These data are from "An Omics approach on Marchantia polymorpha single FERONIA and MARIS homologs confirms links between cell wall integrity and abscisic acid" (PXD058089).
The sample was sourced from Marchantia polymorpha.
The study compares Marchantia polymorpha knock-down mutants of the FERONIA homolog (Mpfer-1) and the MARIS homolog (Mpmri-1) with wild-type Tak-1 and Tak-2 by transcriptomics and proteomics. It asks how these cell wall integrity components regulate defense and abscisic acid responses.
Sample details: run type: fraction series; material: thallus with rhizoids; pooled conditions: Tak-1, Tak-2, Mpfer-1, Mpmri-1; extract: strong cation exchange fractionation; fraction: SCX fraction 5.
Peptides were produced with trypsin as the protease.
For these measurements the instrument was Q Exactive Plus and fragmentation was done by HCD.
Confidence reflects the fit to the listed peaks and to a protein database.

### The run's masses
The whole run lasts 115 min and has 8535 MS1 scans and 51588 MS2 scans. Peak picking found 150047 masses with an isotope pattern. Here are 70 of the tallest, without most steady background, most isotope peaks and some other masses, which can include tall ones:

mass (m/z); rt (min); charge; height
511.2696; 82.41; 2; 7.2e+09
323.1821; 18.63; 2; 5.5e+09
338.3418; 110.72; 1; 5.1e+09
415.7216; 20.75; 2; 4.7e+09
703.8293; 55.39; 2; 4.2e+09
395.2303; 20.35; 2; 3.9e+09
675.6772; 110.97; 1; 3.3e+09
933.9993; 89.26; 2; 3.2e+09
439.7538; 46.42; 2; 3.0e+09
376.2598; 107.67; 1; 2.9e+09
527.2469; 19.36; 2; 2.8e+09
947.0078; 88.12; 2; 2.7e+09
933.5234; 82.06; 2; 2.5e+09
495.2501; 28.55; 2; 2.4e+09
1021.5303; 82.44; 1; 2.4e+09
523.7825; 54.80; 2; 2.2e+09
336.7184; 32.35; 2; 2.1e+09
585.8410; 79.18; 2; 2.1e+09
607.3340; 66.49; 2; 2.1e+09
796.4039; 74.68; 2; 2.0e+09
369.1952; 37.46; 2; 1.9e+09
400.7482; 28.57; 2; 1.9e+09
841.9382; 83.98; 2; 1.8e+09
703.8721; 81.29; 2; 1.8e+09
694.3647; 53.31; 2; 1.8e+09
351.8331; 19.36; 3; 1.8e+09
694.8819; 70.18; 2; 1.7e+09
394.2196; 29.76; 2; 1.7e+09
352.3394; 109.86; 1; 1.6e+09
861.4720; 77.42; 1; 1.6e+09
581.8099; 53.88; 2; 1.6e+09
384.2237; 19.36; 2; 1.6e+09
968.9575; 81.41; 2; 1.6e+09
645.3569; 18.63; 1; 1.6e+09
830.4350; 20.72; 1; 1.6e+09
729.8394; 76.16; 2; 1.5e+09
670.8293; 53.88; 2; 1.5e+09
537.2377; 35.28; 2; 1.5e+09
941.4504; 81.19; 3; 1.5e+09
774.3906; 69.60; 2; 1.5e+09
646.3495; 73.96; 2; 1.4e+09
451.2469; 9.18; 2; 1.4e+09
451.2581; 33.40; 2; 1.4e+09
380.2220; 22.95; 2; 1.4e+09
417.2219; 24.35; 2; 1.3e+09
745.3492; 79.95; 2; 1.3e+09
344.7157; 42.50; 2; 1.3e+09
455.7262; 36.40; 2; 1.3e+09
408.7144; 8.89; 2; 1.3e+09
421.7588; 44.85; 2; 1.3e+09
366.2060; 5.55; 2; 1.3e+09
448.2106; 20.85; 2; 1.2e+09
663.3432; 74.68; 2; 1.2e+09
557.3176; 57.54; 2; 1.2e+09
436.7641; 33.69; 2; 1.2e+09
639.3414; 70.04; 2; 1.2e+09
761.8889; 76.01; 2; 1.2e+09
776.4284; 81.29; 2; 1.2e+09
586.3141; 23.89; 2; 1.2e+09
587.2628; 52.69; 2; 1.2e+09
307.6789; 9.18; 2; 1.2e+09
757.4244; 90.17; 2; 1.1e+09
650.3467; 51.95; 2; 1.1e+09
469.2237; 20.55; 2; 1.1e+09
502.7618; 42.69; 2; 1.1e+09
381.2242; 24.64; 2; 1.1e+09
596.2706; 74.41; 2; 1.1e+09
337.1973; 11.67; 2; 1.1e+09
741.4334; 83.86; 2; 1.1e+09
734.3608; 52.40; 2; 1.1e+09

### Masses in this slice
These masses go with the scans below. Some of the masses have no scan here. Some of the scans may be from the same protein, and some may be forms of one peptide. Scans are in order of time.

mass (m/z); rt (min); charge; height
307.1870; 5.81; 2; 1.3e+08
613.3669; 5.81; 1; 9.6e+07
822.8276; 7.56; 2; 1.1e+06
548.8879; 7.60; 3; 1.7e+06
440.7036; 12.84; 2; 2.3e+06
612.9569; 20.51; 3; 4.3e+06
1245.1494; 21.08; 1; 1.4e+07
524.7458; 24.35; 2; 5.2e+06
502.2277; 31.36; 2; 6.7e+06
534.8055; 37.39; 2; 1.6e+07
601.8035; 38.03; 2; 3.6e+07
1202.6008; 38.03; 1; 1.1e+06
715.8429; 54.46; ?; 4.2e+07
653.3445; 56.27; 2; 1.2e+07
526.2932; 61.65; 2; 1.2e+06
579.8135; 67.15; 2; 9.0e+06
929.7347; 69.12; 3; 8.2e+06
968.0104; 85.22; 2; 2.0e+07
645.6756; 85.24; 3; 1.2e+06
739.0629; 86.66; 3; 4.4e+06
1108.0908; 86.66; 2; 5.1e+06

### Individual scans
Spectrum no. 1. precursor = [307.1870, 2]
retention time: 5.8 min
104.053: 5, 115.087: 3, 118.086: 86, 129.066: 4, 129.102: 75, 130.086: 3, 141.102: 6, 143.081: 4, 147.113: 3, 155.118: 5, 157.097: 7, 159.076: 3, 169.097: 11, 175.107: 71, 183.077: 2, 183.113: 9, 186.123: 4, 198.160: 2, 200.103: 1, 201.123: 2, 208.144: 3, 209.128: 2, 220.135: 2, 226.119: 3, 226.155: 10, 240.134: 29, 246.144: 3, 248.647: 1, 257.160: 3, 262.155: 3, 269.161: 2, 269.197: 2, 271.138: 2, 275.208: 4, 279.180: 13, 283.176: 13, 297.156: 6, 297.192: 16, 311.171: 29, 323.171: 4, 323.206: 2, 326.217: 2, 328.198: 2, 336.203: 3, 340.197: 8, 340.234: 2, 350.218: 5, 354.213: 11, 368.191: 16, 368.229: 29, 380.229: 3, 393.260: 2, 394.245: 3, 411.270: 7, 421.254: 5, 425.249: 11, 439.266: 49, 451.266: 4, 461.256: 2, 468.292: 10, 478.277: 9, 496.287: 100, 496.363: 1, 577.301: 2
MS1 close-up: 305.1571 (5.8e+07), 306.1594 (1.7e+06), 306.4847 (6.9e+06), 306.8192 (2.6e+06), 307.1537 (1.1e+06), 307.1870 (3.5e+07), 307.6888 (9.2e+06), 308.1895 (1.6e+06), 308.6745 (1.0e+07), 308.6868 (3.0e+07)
Proposed peptides:
* KPAAAGV, probability 95%
Peak assignments:
496.29 → b6
118.09 → y1
175.11 → y2
439.27 → b5
368.23 → b4
240.13 → b6-NH3^2
311.17 → internal-PAAA
368.19 → internal-PAAAG
297.19 → b3
279.18 → b3-H2O
169.10 → internal-PA
468.29 → a6
226.16 → b2
478.28 → b6-H2O
157.10 → y2-H2O
411.27 → a5
141.10 → internal-PA-CO
421.25 → b5-H2O
350.22 → b4-H2O
143.08 → internal-AA
129.07 → internal-AG
115.09 → internal-AA-CO
246.14 → y3
208.14 → b2-H2O
269.20 → a3
198.16 → a2
209.13 → b2-NH3
220.14 → b5^2
271.14 → internal-AAAG
340.23 → a4
248.65 → b6^2
200.10 → internal-AAG

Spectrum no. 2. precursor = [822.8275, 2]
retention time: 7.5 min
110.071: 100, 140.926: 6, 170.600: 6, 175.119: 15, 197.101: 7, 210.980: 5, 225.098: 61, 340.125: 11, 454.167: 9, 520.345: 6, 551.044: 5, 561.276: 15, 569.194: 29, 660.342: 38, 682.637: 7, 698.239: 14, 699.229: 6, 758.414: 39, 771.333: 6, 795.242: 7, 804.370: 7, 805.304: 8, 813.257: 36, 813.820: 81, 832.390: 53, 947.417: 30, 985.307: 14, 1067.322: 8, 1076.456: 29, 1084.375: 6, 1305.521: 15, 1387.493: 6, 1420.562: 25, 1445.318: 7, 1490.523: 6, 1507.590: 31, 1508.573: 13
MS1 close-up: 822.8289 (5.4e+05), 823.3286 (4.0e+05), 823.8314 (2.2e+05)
Proposed peptides:
* HSDNDEN(+0.98)GDVGNQSR, probability 99%
Peak assignments:
110.07 → immonium H
813.82 → precursor-H2O^2
225.10 → b2
832.39 → y8
660.34 → y6
813.26 → b7
1507.59 → y14
947.42 → y9
569.19 → b5
1076.46 → y10
1420.56 → y13
1305.52 → y12
561.28 → y5
175.12 → y1
698.24 → b6
985.31 → b9
340.13 → b3
454.17 → b4
197.10 → a2
795.24 → b7-H2O
1084.38 → b10

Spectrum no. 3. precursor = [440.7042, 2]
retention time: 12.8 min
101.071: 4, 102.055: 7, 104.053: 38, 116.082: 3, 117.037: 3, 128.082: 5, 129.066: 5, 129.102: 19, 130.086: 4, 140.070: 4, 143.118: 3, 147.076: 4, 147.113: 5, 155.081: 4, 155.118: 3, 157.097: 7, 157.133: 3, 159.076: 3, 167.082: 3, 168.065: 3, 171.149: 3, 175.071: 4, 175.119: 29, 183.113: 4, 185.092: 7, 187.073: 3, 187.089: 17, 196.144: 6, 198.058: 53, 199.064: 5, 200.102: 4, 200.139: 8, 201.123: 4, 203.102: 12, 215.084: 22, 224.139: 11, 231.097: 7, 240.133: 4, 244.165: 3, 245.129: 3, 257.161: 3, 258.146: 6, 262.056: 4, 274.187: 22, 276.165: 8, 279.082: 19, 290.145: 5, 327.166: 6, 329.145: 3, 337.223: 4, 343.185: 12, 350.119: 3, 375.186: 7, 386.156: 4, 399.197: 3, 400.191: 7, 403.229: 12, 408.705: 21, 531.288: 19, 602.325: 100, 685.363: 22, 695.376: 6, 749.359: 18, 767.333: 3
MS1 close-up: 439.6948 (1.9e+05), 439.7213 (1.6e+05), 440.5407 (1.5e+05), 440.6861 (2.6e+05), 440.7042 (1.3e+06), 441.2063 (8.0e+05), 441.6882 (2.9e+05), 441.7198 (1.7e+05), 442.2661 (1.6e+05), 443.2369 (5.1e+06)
Proposed peptides:
* MM(+15.99)AQEVR, probability 99%
Peak assignments:
602.33 → y5
104.05 → immonium M
175.12 → y1
274.19 → y2
685.36 → y6-CH4SO
215.08 → b2-CH4SO
408.71 → precursor-CH4SO^2
531.29 → y4
279.08 → b2
749.36 → y6
343.19 → y6-CH4SO^2
403.23 → y3
102.06 → immonium E
375.19 → y6^2
101.07 → immonium Q
200.10 → internal-AQ
329.15 → internal-AQE
257.16 → y2-NH3
350.12 → b3

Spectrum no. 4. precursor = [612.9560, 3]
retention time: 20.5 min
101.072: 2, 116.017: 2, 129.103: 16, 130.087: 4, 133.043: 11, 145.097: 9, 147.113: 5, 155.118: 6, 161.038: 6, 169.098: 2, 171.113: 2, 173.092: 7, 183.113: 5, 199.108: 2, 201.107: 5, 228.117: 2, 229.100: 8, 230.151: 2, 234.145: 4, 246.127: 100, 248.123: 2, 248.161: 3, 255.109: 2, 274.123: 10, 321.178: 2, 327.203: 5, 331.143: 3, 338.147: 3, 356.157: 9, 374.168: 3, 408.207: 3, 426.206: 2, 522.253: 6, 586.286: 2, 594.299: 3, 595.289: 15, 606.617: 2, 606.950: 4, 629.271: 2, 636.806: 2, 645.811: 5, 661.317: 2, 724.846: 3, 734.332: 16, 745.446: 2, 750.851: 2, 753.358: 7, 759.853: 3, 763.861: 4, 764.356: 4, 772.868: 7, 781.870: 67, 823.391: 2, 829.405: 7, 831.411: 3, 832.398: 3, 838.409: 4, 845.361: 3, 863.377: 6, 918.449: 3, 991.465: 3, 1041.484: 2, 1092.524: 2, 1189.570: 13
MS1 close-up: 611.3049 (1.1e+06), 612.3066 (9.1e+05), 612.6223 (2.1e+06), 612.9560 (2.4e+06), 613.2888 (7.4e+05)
Proposed peptides:
* C(+57.02)IGGGTTPTKEPDNSSSK picked at isotope +1, probability 99%
Peak assignments:
246.13 → a2
781.87 → y16^2
734.33 → y7
129.10 → y1-H2O
595.29 → y11^2
1189.57 → y11
133.04 → a1
274.12 → b2
772.87 → y16-H2O^2
753.36 → y15^2
829.41 → y17-H2O^2
863.38 → y8
522.25 → y5
147.11 → y1
645.81 → y12^2
327.20 → internal-PTK
234.15 → y2
606.95 → precursor-NH3^3
838.41 → y17^2
130.09 → y1-NH3
991.47 → y9
724.85 → y14^2
331.14 → b3
408.21 → y4
321.18 → y3
606.62 → precursor-H2O^3
199.11 → internal-TP
1092.52 → y10
230.15 → internal-TK
629.27 → b7-H2O
586.29 → y11-H2O^2
636.81 → y12-H2O^2
171.11 → internal-IG

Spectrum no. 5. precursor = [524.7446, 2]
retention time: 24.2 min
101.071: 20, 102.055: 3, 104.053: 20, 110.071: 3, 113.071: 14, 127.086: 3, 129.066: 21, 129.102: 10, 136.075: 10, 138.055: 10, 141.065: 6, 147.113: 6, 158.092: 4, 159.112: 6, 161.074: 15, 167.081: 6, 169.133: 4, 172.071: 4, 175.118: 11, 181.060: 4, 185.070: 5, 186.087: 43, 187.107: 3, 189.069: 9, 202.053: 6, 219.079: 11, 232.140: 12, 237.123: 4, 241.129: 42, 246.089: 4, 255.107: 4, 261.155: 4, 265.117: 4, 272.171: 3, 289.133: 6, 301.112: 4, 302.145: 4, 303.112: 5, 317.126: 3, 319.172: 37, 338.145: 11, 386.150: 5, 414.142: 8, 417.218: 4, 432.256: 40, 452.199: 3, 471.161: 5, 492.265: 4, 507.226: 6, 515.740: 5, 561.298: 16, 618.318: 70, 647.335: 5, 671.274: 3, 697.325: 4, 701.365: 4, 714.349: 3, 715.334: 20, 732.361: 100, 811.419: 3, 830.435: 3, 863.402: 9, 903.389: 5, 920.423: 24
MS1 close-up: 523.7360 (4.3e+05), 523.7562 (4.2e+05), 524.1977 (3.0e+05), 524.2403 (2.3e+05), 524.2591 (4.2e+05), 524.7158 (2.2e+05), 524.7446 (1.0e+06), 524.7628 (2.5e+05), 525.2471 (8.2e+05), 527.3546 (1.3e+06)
Proposed peptides:
* GAGMNGEISGR, probability 99%
Peak assignments:
732.36 → y7
618.32 → y6
186.09 → b3
432.26 → y4
319.17 → y3
920.42 → y9
129.07 → b2
104.05 → immonium M
715.33 → y7-NH3
101.07 → a2
561.30 → y5
161.07 → internal-GM-CO
232.14 → y2
175.12 → y1
863.40 → y8
189.07 → internal-GM
414.14 → b5-NH3
289.13 → a4
471.16 → b6-NH3
303.11 → internal-GMN
515.74 → precursor-H2O^2
903.39 → y9-NH3
301.11 → internal-NGE
172.07 → internal-NG
302.15 → y3-NH3
246.09 → internal-MN
158.09 → a3
102.06 → immonium E
452.20 → y9-NH3^2
317.13 → b4
714.35 → y7-H2O

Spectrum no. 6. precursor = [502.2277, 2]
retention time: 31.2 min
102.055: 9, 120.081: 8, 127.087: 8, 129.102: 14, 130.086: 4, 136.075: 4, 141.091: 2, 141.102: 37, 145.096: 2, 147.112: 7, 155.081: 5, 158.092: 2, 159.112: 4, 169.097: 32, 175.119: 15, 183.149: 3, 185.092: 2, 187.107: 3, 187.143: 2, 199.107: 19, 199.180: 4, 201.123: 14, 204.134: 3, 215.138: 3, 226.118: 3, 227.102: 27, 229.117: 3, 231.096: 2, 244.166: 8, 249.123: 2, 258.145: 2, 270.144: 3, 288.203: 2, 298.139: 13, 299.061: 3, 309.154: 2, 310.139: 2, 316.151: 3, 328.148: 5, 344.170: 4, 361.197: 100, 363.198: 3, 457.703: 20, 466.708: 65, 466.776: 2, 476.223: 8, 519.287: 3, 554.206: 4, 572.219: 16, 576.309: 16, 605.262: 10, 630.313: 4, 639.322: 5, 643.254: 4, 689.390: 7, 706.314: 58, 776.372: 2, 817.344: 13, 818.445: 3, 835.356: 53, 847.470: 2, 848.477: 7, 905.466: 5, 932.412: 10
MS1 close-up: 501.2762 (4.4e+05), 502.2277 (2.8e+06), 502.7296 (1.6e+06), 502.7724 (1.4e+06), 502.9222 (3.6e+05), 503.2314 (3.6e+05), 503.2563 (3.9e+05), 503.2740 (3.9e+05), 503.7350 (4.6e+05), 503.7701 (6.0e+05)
Proposed peptides:
* APETEDWR, probability 99%
Peak assignments:
361.20 → y2
466.71 → y7^2
706.31 → y5
835.36 → y6
141.10 → a2
169.10 → b2
227.10 → internal-PE
457.70 → y7-H2O^2
199.11 → internal-PE-CO
572.22 → internal-PETED
175.12 → y1
817.34 → y6-H2O
298.14 → b3
932.41 → y7
605.26 → y4
102.06 → immonium E
476.22 → y3
328.15 → internal-PET
643.25 → b6
344.17 → y2-NH3
270.14 → a3
231.10 → internal-ET
158.09 → y1-NH3
310.14 → internal-PET-H2O

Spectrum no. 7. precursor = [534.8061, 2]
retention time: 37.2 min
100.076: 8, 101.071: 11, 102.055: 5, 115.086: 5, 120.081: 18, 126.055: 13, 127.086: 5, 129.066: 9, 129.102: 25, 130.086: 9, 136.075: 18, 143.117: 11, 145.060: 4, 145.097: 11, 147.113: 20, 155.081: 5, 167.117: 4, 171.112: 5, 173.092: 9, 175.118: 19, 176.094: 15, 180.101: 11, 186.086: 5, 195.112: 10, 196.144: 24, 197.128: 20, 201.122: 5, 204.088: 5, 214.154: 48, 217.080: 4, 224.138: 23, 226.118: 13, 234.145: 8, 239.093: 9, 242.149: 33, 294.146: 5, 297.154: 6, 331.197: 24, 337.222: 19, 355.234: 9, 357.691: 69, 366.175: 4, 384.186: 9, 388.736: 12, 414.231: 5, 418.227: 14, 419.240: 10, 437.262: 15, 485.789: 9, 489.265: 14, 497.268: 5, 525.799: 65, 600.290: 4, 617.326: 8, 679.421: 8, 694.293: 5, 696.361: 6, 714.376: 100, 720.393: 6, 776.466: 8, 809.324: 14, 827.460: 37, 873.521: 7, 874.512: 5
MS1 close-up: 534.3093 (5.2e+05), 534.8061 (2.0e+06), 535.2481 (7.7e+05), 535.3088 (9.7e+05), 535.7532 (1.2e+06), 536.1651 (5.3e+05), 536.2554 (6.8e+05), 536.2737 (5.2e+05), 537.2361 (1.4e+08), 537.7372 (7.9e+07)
Proposed peptides:
* QILPQASPSK, probability 99%
Peak assignments:
714.38 → y7
357.69 → y7^2
525.80 → precursor-H2O^2
214.15 → a2
827.46 → y8
242.15 → b2
129.10 → y1-H2O
331.20 → y3
224.14 → b2-H2O
147.11 → y1
337.22 → b3-H2O
489.27 → y5
418.23 → y4
226.12 → internal-PQ
101.07 → a1
355.23 → b3
384.19 → internal-PQAS
130.09 → y1-NH3
617.33 → y6
234.15 → y2
696.36 → y7-H2O
297.15 → internal-PQA
414.23 → y8^2

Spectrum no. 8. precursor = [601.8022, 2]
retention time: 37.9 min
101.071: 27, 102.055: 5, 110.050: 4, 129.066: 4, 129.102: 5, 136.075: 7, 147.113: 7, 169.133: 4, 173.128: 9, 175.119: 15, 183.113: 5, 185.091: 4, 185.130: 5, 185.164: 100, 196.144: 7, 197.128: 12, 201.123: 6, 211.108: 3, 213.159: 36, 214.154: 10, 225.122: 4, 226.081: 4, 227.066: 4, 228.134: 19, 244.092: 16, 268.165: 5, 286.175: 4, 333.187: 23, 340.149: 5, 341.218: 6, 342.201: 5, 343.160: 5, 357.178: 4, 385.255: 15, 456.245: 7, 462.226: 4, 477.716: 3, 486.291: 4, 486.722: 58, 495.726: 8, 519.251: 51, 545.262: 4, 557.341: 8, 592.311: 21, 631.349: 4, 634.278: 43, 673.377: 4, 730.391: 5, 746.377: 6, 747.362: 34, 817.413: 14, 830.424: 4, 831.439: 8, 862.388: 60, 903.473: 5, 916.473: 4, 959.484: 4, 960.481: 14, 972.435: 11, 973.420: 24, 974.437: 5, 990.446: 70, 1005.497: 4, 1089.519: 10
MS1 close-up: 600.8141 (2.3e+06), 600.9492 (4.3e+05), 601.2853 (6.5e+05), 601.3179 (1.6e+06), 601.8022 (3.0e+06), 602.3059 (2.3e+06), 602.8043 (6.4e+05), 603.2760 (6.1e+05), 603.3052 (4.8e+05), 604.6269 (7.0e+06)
Proposed peptides:
* LVQDLDGEGTR, probability 99%
Peak assignments:
185.16 → a2
990.45 → y9
862.39 → y8
486.72 → y9-H2O^2
519.25 → y5
634.28 → y6
213.16 → b2
747.36 → y7
101.07 → immonium Q
973.42 → y9-NH3
333.19 → y3
228.13 → internal-VQ
244.09 → internal-QD
175.12 → y1
972.44 → y9-H2O
1089.52 → y10
495.73 → y9^2
456.25 → b4
341.22 → b3
102.06 → immonium E
343.16 → internal-VQD
462.23 → y4
545.26 → y10^2
357.18 → internal-QDL

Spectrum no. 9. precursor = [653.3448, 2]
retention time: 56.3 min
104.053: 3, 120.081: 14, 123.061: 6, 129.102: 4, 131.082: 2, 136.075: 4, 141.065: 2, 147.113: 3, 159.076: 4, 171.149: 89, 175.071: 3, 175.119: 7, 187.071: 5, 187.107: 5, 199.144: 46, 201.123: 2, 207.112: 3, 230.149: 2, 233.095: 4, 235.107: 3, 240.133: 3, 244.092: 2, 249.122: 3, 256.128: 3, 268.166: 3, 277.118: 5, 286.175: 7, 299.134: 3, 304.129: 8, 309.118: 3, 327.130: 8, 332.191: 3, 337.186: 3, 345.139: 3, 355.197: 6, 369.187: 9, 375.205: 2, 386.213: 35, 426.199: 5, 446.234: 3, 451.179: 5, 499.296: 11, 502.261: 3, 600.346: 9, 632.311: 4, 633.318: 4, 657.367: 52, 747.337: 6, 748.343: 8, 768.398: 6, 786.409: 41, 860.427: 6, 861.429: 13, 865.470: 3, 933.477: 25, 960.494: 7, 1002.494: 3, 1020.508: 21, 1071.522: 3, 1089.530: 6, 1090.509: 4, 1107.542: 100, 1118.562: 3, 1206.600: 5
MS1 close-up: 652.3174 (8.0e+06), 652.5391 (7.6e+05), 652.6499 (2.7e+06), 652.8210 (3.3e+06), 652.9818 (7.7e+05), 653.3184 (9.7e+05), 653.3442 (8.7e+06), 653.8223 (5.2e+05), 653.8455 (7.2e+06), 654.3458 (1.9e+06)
Proposed peptides:
* VVSSFEGTLPNR, probability 99%
Peak assignments:
1107.54 → y10
171.15 → a2
657.37 → y6
199.14 → b2
786.41 → y7
386.21 → y3
933.48 → y8
1020.51 → y9
120.08 → immonium F
499.30 → y4
369.19 → y3-NH3
600.35 → y5
175.12 → y1
286.18 → b3
768.40 → y7-H2O
1089.53 → y10-H2O
355.20 → b4-H2O
277.12 → internal-FE
451.18 → internal-SSFE
187.11 → internal-VS
1206.60 → y11
159.08 → internal-GT
1090.51 → y10-NH3
175.07 → internal-SS
207.11 → internal-SF-CO
268.17 → b3-H2O
502.26 → b5-H2O
235.11 → internal-SF
1002.49 → y9-H2O
249.12 → internal-FE-CO
141.07 → internal-GT-H2O
131.08 → internal-GT-CO
Further peaks fit a co-eluting peptide: ADGTVIDWNQGK [z=2] - y1 147.11, b2 187.07, b3 244.09, y3 332.19, b4 345.14, y4 446.23, y5 632.31, y6 747.34, y7 860.43

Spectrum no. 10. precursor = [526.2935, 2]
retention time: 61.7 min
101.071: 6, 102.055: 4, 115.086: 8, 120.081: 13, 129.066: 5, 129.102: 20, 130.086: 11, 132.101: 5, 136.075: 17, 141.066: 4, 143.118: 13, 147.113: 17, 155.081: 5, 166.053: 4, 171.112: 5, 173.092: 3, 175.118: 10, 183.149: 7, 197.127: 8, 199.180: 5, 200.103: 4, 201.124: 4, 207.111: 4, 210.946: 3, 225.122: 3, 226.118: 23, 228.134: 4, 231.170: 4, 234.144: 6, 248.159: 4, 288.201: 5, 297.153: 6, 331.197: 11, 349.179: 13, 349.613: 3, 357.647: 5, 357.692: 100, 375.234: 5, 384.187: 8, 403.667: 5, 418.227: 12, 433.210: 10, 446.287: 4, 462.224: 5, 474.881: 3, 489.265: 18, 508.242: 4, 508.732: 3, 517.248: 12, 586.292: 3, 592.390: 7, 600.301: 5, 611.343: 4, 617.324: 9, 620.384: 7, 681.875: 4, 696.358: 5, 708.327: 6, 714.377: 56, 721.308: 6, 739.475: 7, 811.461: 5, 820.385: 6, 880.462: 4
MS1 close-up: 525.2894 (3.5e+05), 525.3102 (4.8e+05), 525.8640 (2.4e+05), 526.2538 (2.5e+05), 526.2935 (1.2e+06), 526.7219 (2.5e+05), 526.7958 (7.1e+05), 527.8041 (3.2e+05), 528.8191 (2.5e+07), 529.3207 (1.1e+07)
Compared with scan 7, the neutral mass is about 17.03 Da lighter. Shared peaks include scan 7's y1, y2, y3, y4, y5, y6, y7 and y7^2. Shifted by that mass: scan 7's b2 to 225.12.
Proposed peptides:
* (-17.03)-QILPQASPSK, probability 99%
Peak assignments:
357.69 → y7^2
714.38 → y7
226.12 → internal-PQ
129.10 → y1-H2O
489.27 → y5
147.11 → y1
349.18 → y7-NH3^2
418.23 → y4
130.09 → y1-NH3
331.20 → y3
617.32 → y6
197.13 → a2
384.19 → internal-PQAS
297.15 → internal-PQA
234.14 → y2
101.07 → immonium Q
600.30 → y6-NH3
207.11 → b2-H2O
200.10 → internal-QA
225.12 → b2

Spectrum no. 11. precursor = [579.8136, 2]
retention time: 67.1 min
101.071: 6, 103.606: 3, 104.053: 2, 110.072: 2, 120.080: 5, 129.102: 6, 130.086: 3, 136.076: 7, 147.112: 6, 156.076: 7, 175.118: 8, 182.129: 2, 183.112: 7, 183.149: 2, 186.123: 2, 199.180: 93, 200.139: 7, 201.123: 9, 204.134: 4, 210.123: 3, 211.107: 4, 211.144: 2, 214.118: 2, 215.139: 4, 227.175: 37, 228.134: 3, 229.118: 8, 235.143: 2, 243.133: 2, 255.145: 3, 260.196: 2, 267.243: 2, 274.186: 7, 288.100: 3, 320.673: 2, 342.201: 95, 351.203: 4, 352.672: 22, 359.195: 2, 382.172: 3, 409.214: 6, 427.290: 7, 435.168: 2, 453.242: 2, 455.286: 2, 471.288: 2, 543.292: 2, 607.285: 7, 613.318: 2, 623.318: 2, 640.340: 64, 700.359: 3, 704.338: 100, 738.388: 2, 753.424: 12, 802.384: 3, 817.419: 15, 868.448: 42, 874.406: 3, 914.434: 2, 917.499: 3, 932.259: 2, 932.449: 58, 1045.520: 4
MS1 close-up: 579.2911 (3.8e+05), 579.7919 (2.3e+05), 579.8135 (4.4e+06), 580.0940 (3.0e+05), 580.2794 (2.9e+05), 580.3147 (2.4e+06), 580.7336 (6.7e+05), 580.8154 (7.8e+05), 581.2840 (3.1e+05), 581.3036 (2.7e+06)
Proposed peptides:
* LIDLPGM(+15.99)EVR, probability 99%
Peak assignments:
704.34 → y6
342.20 → b3
199.18 → a2
640.34 → y6-CH4SO
932.45 → y8
868.45 → y8-CH4SO
227.18 → b2
352.67 → y6^2
817.42 → y7
753.42 → y7-CH4SO
201.12 → internal-ID-CO
229.12 → internal-ID
175.12 → y1
427.29 → a4
607.29 → y5
274.19 → y2
409.21 → y7^2
914.43 → y8-H2O
455.29 → b4
211.14 → internal-LP
320.67 → y6-CH4SO^2
183.15 → internal-LP-CO
738.39 → b7-H2O
104.05 → immonium M

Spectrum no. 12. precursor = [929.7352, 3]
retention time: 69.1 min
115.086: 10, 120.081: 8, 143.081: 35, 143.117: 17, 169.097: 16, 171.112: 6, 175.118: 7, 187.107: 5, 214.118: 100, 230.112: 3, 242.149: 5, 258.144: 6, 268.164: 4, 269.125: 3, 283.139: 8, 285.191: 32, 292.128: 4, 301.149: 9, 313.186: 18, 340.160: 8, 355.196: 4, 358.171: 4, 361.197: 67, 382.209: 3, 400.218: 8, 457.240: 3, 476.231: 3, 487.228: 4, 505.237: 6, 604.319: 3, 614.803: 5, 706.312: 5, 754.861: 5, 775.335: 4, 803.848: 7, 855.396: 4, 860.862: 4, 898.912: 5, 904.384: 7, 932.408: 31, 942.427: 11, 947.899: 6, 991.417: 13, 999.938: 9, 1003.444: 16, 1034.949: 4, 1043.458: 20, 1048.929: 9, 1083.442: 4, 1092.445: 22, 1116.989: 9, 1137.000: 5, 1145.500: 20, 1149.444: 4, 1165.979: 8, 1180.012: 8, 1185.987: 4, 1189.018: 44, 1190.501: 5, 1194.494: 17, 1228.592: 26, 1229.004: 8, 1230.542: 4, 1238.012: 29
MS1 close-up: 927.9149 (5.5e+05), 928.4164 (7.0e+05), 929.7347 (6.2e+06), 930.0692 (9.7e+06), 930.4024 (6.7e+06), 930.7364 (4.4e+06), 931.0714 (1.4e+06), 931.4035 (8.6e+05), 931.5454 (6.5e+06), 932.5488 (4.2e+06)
Relative to scan 6, this peptide measures about 1783.74 Da heavier. The peaks in common include scan 6's y1, y2, y5 and y7.
Proposed peptides:
* AAAVSGFSDSSSNGPGS(+79.97)PKAPETEDWR, probability 95%
Peak assignments:
214.12 → b3
361.20 → y2
1189.02 → y23-H3PO4^2
143.08 → b2
285.19 → a4
932.41 → y7
1238.01 → y23^2
1228.59 → y10
1092.45 → y20^2
1145.50 → y22-H3PO4^2
1043.46 → y20-H3PO4^2
313.19 → b4
1194.49 → y22^2
143.12 → internal-AV-CO
169.10 → internal-AP
1003.44 → y8
991.42 → y18^2
942.43 → y18-H3PO4^2
115.09 → a2
1116.99 → y21-H3PO4^2
1048.93 → y19^2
999.94 → y19-H3PO4^2
120.08 → immonium F
400.22 → b5
1165.98 → y21^2
1229.00 → y23-H2O^2
803.85 → y14^2
175.12 → y1
904.38 → y16^2
947.90 → y17^2
171.11 → internal-AV
258.14 → internal-AVS
706.31 → y5
187.11 → internal-VS
898.91 → y17-H3PO4^2
242.15 → internal-AAV
754.86 → y14-H3PO4^2
614.80 → y10^2
1185.99 → y22-NH3^2
860.86 → y15^2
775.34 → y13^2
855.40 → y16-H3PO4^2
292.13 → internal-SGF
457.24 → b6
382.21 → b5-H2O
269.13 → internal-NGP

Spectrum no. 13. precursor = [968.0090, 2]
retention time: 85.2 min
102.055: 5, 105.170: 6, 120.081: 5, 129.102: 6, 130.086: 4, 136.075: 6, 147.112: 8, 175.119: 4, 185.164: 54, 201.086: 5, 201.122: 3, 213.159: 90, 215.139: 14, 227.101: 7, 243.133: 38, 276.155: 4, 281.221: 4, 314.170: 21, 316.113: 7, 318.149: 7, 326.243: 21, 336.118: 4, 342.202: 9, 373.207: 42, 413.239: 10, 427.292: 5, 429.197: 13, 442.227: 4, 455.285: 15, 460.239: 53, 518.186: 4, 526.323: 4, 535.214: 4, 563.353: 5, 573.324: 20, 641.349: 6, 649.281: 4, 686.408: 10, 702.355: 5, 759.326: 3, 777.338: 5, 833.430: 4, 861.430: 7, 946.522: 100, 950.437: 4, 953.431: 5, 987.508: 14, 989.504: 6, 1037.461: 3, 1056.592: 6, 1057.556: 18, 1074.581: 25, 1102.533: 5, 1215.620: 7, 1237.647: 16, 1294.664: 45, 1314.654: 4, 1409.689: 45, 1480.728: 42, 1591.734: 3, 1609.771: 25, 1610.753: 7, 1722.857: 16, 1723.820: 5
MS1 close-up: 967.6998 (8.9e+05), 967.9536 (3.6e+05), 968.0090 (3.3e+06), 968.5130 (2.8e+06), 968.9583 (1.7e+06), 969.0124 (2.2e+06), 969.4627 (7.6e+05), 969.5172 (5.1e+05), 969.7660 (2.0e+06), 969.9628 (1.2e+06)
Proposed peptides:
* LVLEADGYQPYLLSPEK, probability 99%
Peak assignments:
946.52 → y8
213.16 → b2
185.16 → a2
460.24 → y4
1294.66 → y11
1409.69 → y12
1480.73 → y13
373.21 → y3
243.13 → internal-LE
1609.77 → y14
1074.58 → y9
314.17 → internal-LEA
326.24 → b3
573.32 → y5
1057.56 → y9-NH3
1722.86 → y15
1237.65 → y10
455.29 → b4
215.14 → internal-LE-CO
429.20 → internal-LEAD
686.41 → y6
413.24 → internal-VLEA
342.20 → internal-VLE
147.11 → y1
316.11 → internal-EAD
227.10 → internal-PE
861.43 → b8
641.35 → b6
136.08 → immonium Y
129.10 → y1-H2O
201.09 → internal-EA
427.29 → a4
102.06 → immonium E
526.32 → b5
442.23 → y4-H2O
276.16 → y2
130.09 → y1-NH3
336.12 → internal-DGY
201.12 → internal-LS

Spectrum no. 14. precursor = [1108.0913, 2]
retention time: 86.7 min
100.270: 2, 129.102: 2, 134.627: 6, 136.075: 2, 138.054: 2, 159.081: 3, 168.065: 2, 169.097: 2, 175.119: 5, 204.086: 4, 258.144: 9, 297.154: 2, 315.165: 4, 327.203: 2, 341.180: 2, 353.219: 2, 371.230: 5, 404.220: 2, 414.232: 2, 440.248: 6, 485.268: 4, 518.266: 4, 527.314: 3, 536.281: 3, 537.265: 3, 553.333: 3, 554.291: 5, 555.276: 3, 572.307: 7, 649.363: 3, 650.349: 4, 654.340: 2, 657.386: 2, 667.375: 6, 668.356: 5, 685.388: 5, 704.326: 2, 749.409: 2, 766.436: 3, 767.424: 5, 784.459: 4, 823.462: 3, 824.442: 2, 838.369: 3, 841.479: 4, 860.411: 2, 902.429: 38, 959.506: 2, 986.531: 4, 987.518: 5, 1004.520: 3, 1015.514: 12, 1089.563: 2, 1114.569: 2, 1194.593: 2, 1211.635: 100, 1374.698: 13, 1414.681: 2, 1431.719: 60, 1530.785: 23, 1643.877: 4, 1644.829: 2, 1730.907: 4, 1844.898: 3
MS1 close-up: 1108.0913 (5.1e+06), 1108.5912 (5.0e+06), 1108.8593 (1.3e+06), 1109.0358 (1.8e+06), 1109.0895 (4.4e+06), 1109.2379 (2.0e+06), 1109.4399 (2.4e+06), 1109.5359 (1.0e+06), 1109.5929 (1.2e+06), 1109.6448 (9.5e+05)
Proposed peptides:
* SAVLNSLVGYPVLPTGENGATR, probability 99%
Peak assignments:
1211.64 → y12
1431.72 → y14
902.43 → y9
1530.79 → y15
1374.70 → y13
1015.51 → y10
258.14 → b3
572.31 → b6
667.38 → b7-H2O
668.36 → b7-NH3
554.29 → b6-H2O
685.39 → b7
767.42 → b8-NH3
987.52 → b10-NH3
175.12 → y1
371.23 → b4
315.17 → internal-LNS
485.27 → b5
986.53 → b10-H2O
841.48 → b9
518.27 → y5
1643.88 → y16
784.46 → b8
1730.91 → y17
823.46 → b9-H2O
555.28 → b6-NH3
766.44 → b8-H2O
704.33 → y7
353.22 → b4-H2O
414.23 → internal-VLNS
1114.57 → y11
824.44 → b9-NH3
327.20 → internal-VLN
404.22 → y4
1414.68 → y14-NH3
136.08 → immonium Y
1194.59 → y12-NH3
297.15 → internal-LNS-H2O

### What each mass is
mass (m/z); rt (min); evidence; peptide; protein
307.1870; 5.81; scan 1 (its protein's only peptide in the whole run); KPAAAGV; Ribosomal protein L37 (A0A176VKT8) (rests on one peptide)
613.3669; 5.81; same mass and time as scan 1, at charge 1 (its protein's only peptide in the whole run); KPAAAGV; Ribosomal protein L37 (A0A176VKT8) (rests on one peptide)
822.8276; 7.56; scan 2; HSDNDEN(+0.98)GDVGNQSR; dynamin GTPase (A0A176WGT2)
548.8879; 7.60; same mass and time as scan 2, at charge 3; HSDNDEN(+0.98)GDVGNQSR; dynamin GTPase (A0A176WGT2)
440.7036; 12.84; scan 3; MM(+15.99)AQEVR; dynamin GTPase (A0A176WGT2)
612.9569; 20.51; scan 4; C(+57.02)IGGGTTPTKEPDNSSSK picked at isotope +1; dynamin GTPase (A0A176WGT2)
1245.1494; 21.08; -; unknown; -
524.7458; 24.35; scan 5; GAGMNGEISGR; dynamin GTPase (A0A176WGT2)
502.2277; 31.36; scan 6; APETEDWR; dynamin GTPase (A0A176WGT2)
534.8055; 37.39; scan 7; QILPQASPSK; dynamin GTPase (A0A176WGT2)
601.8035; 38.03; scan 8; LVQDLDGEGTR; dynamin GTPase (A0A176WGT2)
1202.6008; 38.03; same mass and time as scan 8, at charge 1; LVQDLDGEGTR; dynamin GTPase (A0A176WGT2)
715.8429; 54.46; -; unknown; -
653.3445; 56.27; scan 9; VVSSFEGTLPNR; dynamin GTPase (A0A176WGT2)
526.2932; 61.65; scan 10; (-17.03)-QILPQASPSK; dynamin GTPase (A0A176WGT2)
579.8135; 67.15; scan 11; LIDLPGM(+15.99)EVR; dynamin GTPase (A0A176WGT2)
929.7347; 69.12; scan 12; AAAVSGFSDSSSNGPGS(+79.97)PKAPETEDWR; dynamin GTPase (A0A176WGT2)
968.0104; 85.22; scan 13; LVLEADGYQPYLLSPEK; dynamin GTPase (A0A176WGT2)
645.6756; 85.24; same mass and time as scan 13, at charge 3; LVLEADGYQPYLLSPEK; dynamin GTPase (A0A176WGT2)
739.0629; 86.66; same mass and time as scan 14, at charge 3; SAVLNSLVGYPVLPTGENGATR; dynamin GTPase (A0A176WGT2)
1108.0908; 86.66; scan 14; SAVLNSLVGYPVLPTGENGATR; dynamin GTPase (A0A176WGT2)

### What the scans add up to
- Scans 2, 3, 4, 5, 6, 7, 8, 9, 10, 11, 12, 13 and 14: 12 peptides of dynamin GTPase (AXG93_1838s1110, A0A176WGT2). These scans cover residues 49-70, 141-150, 189-199, 273-282, 365-376, 394-410, 707-724, 768-774, 858-884 and 910-935 of its 955 residues.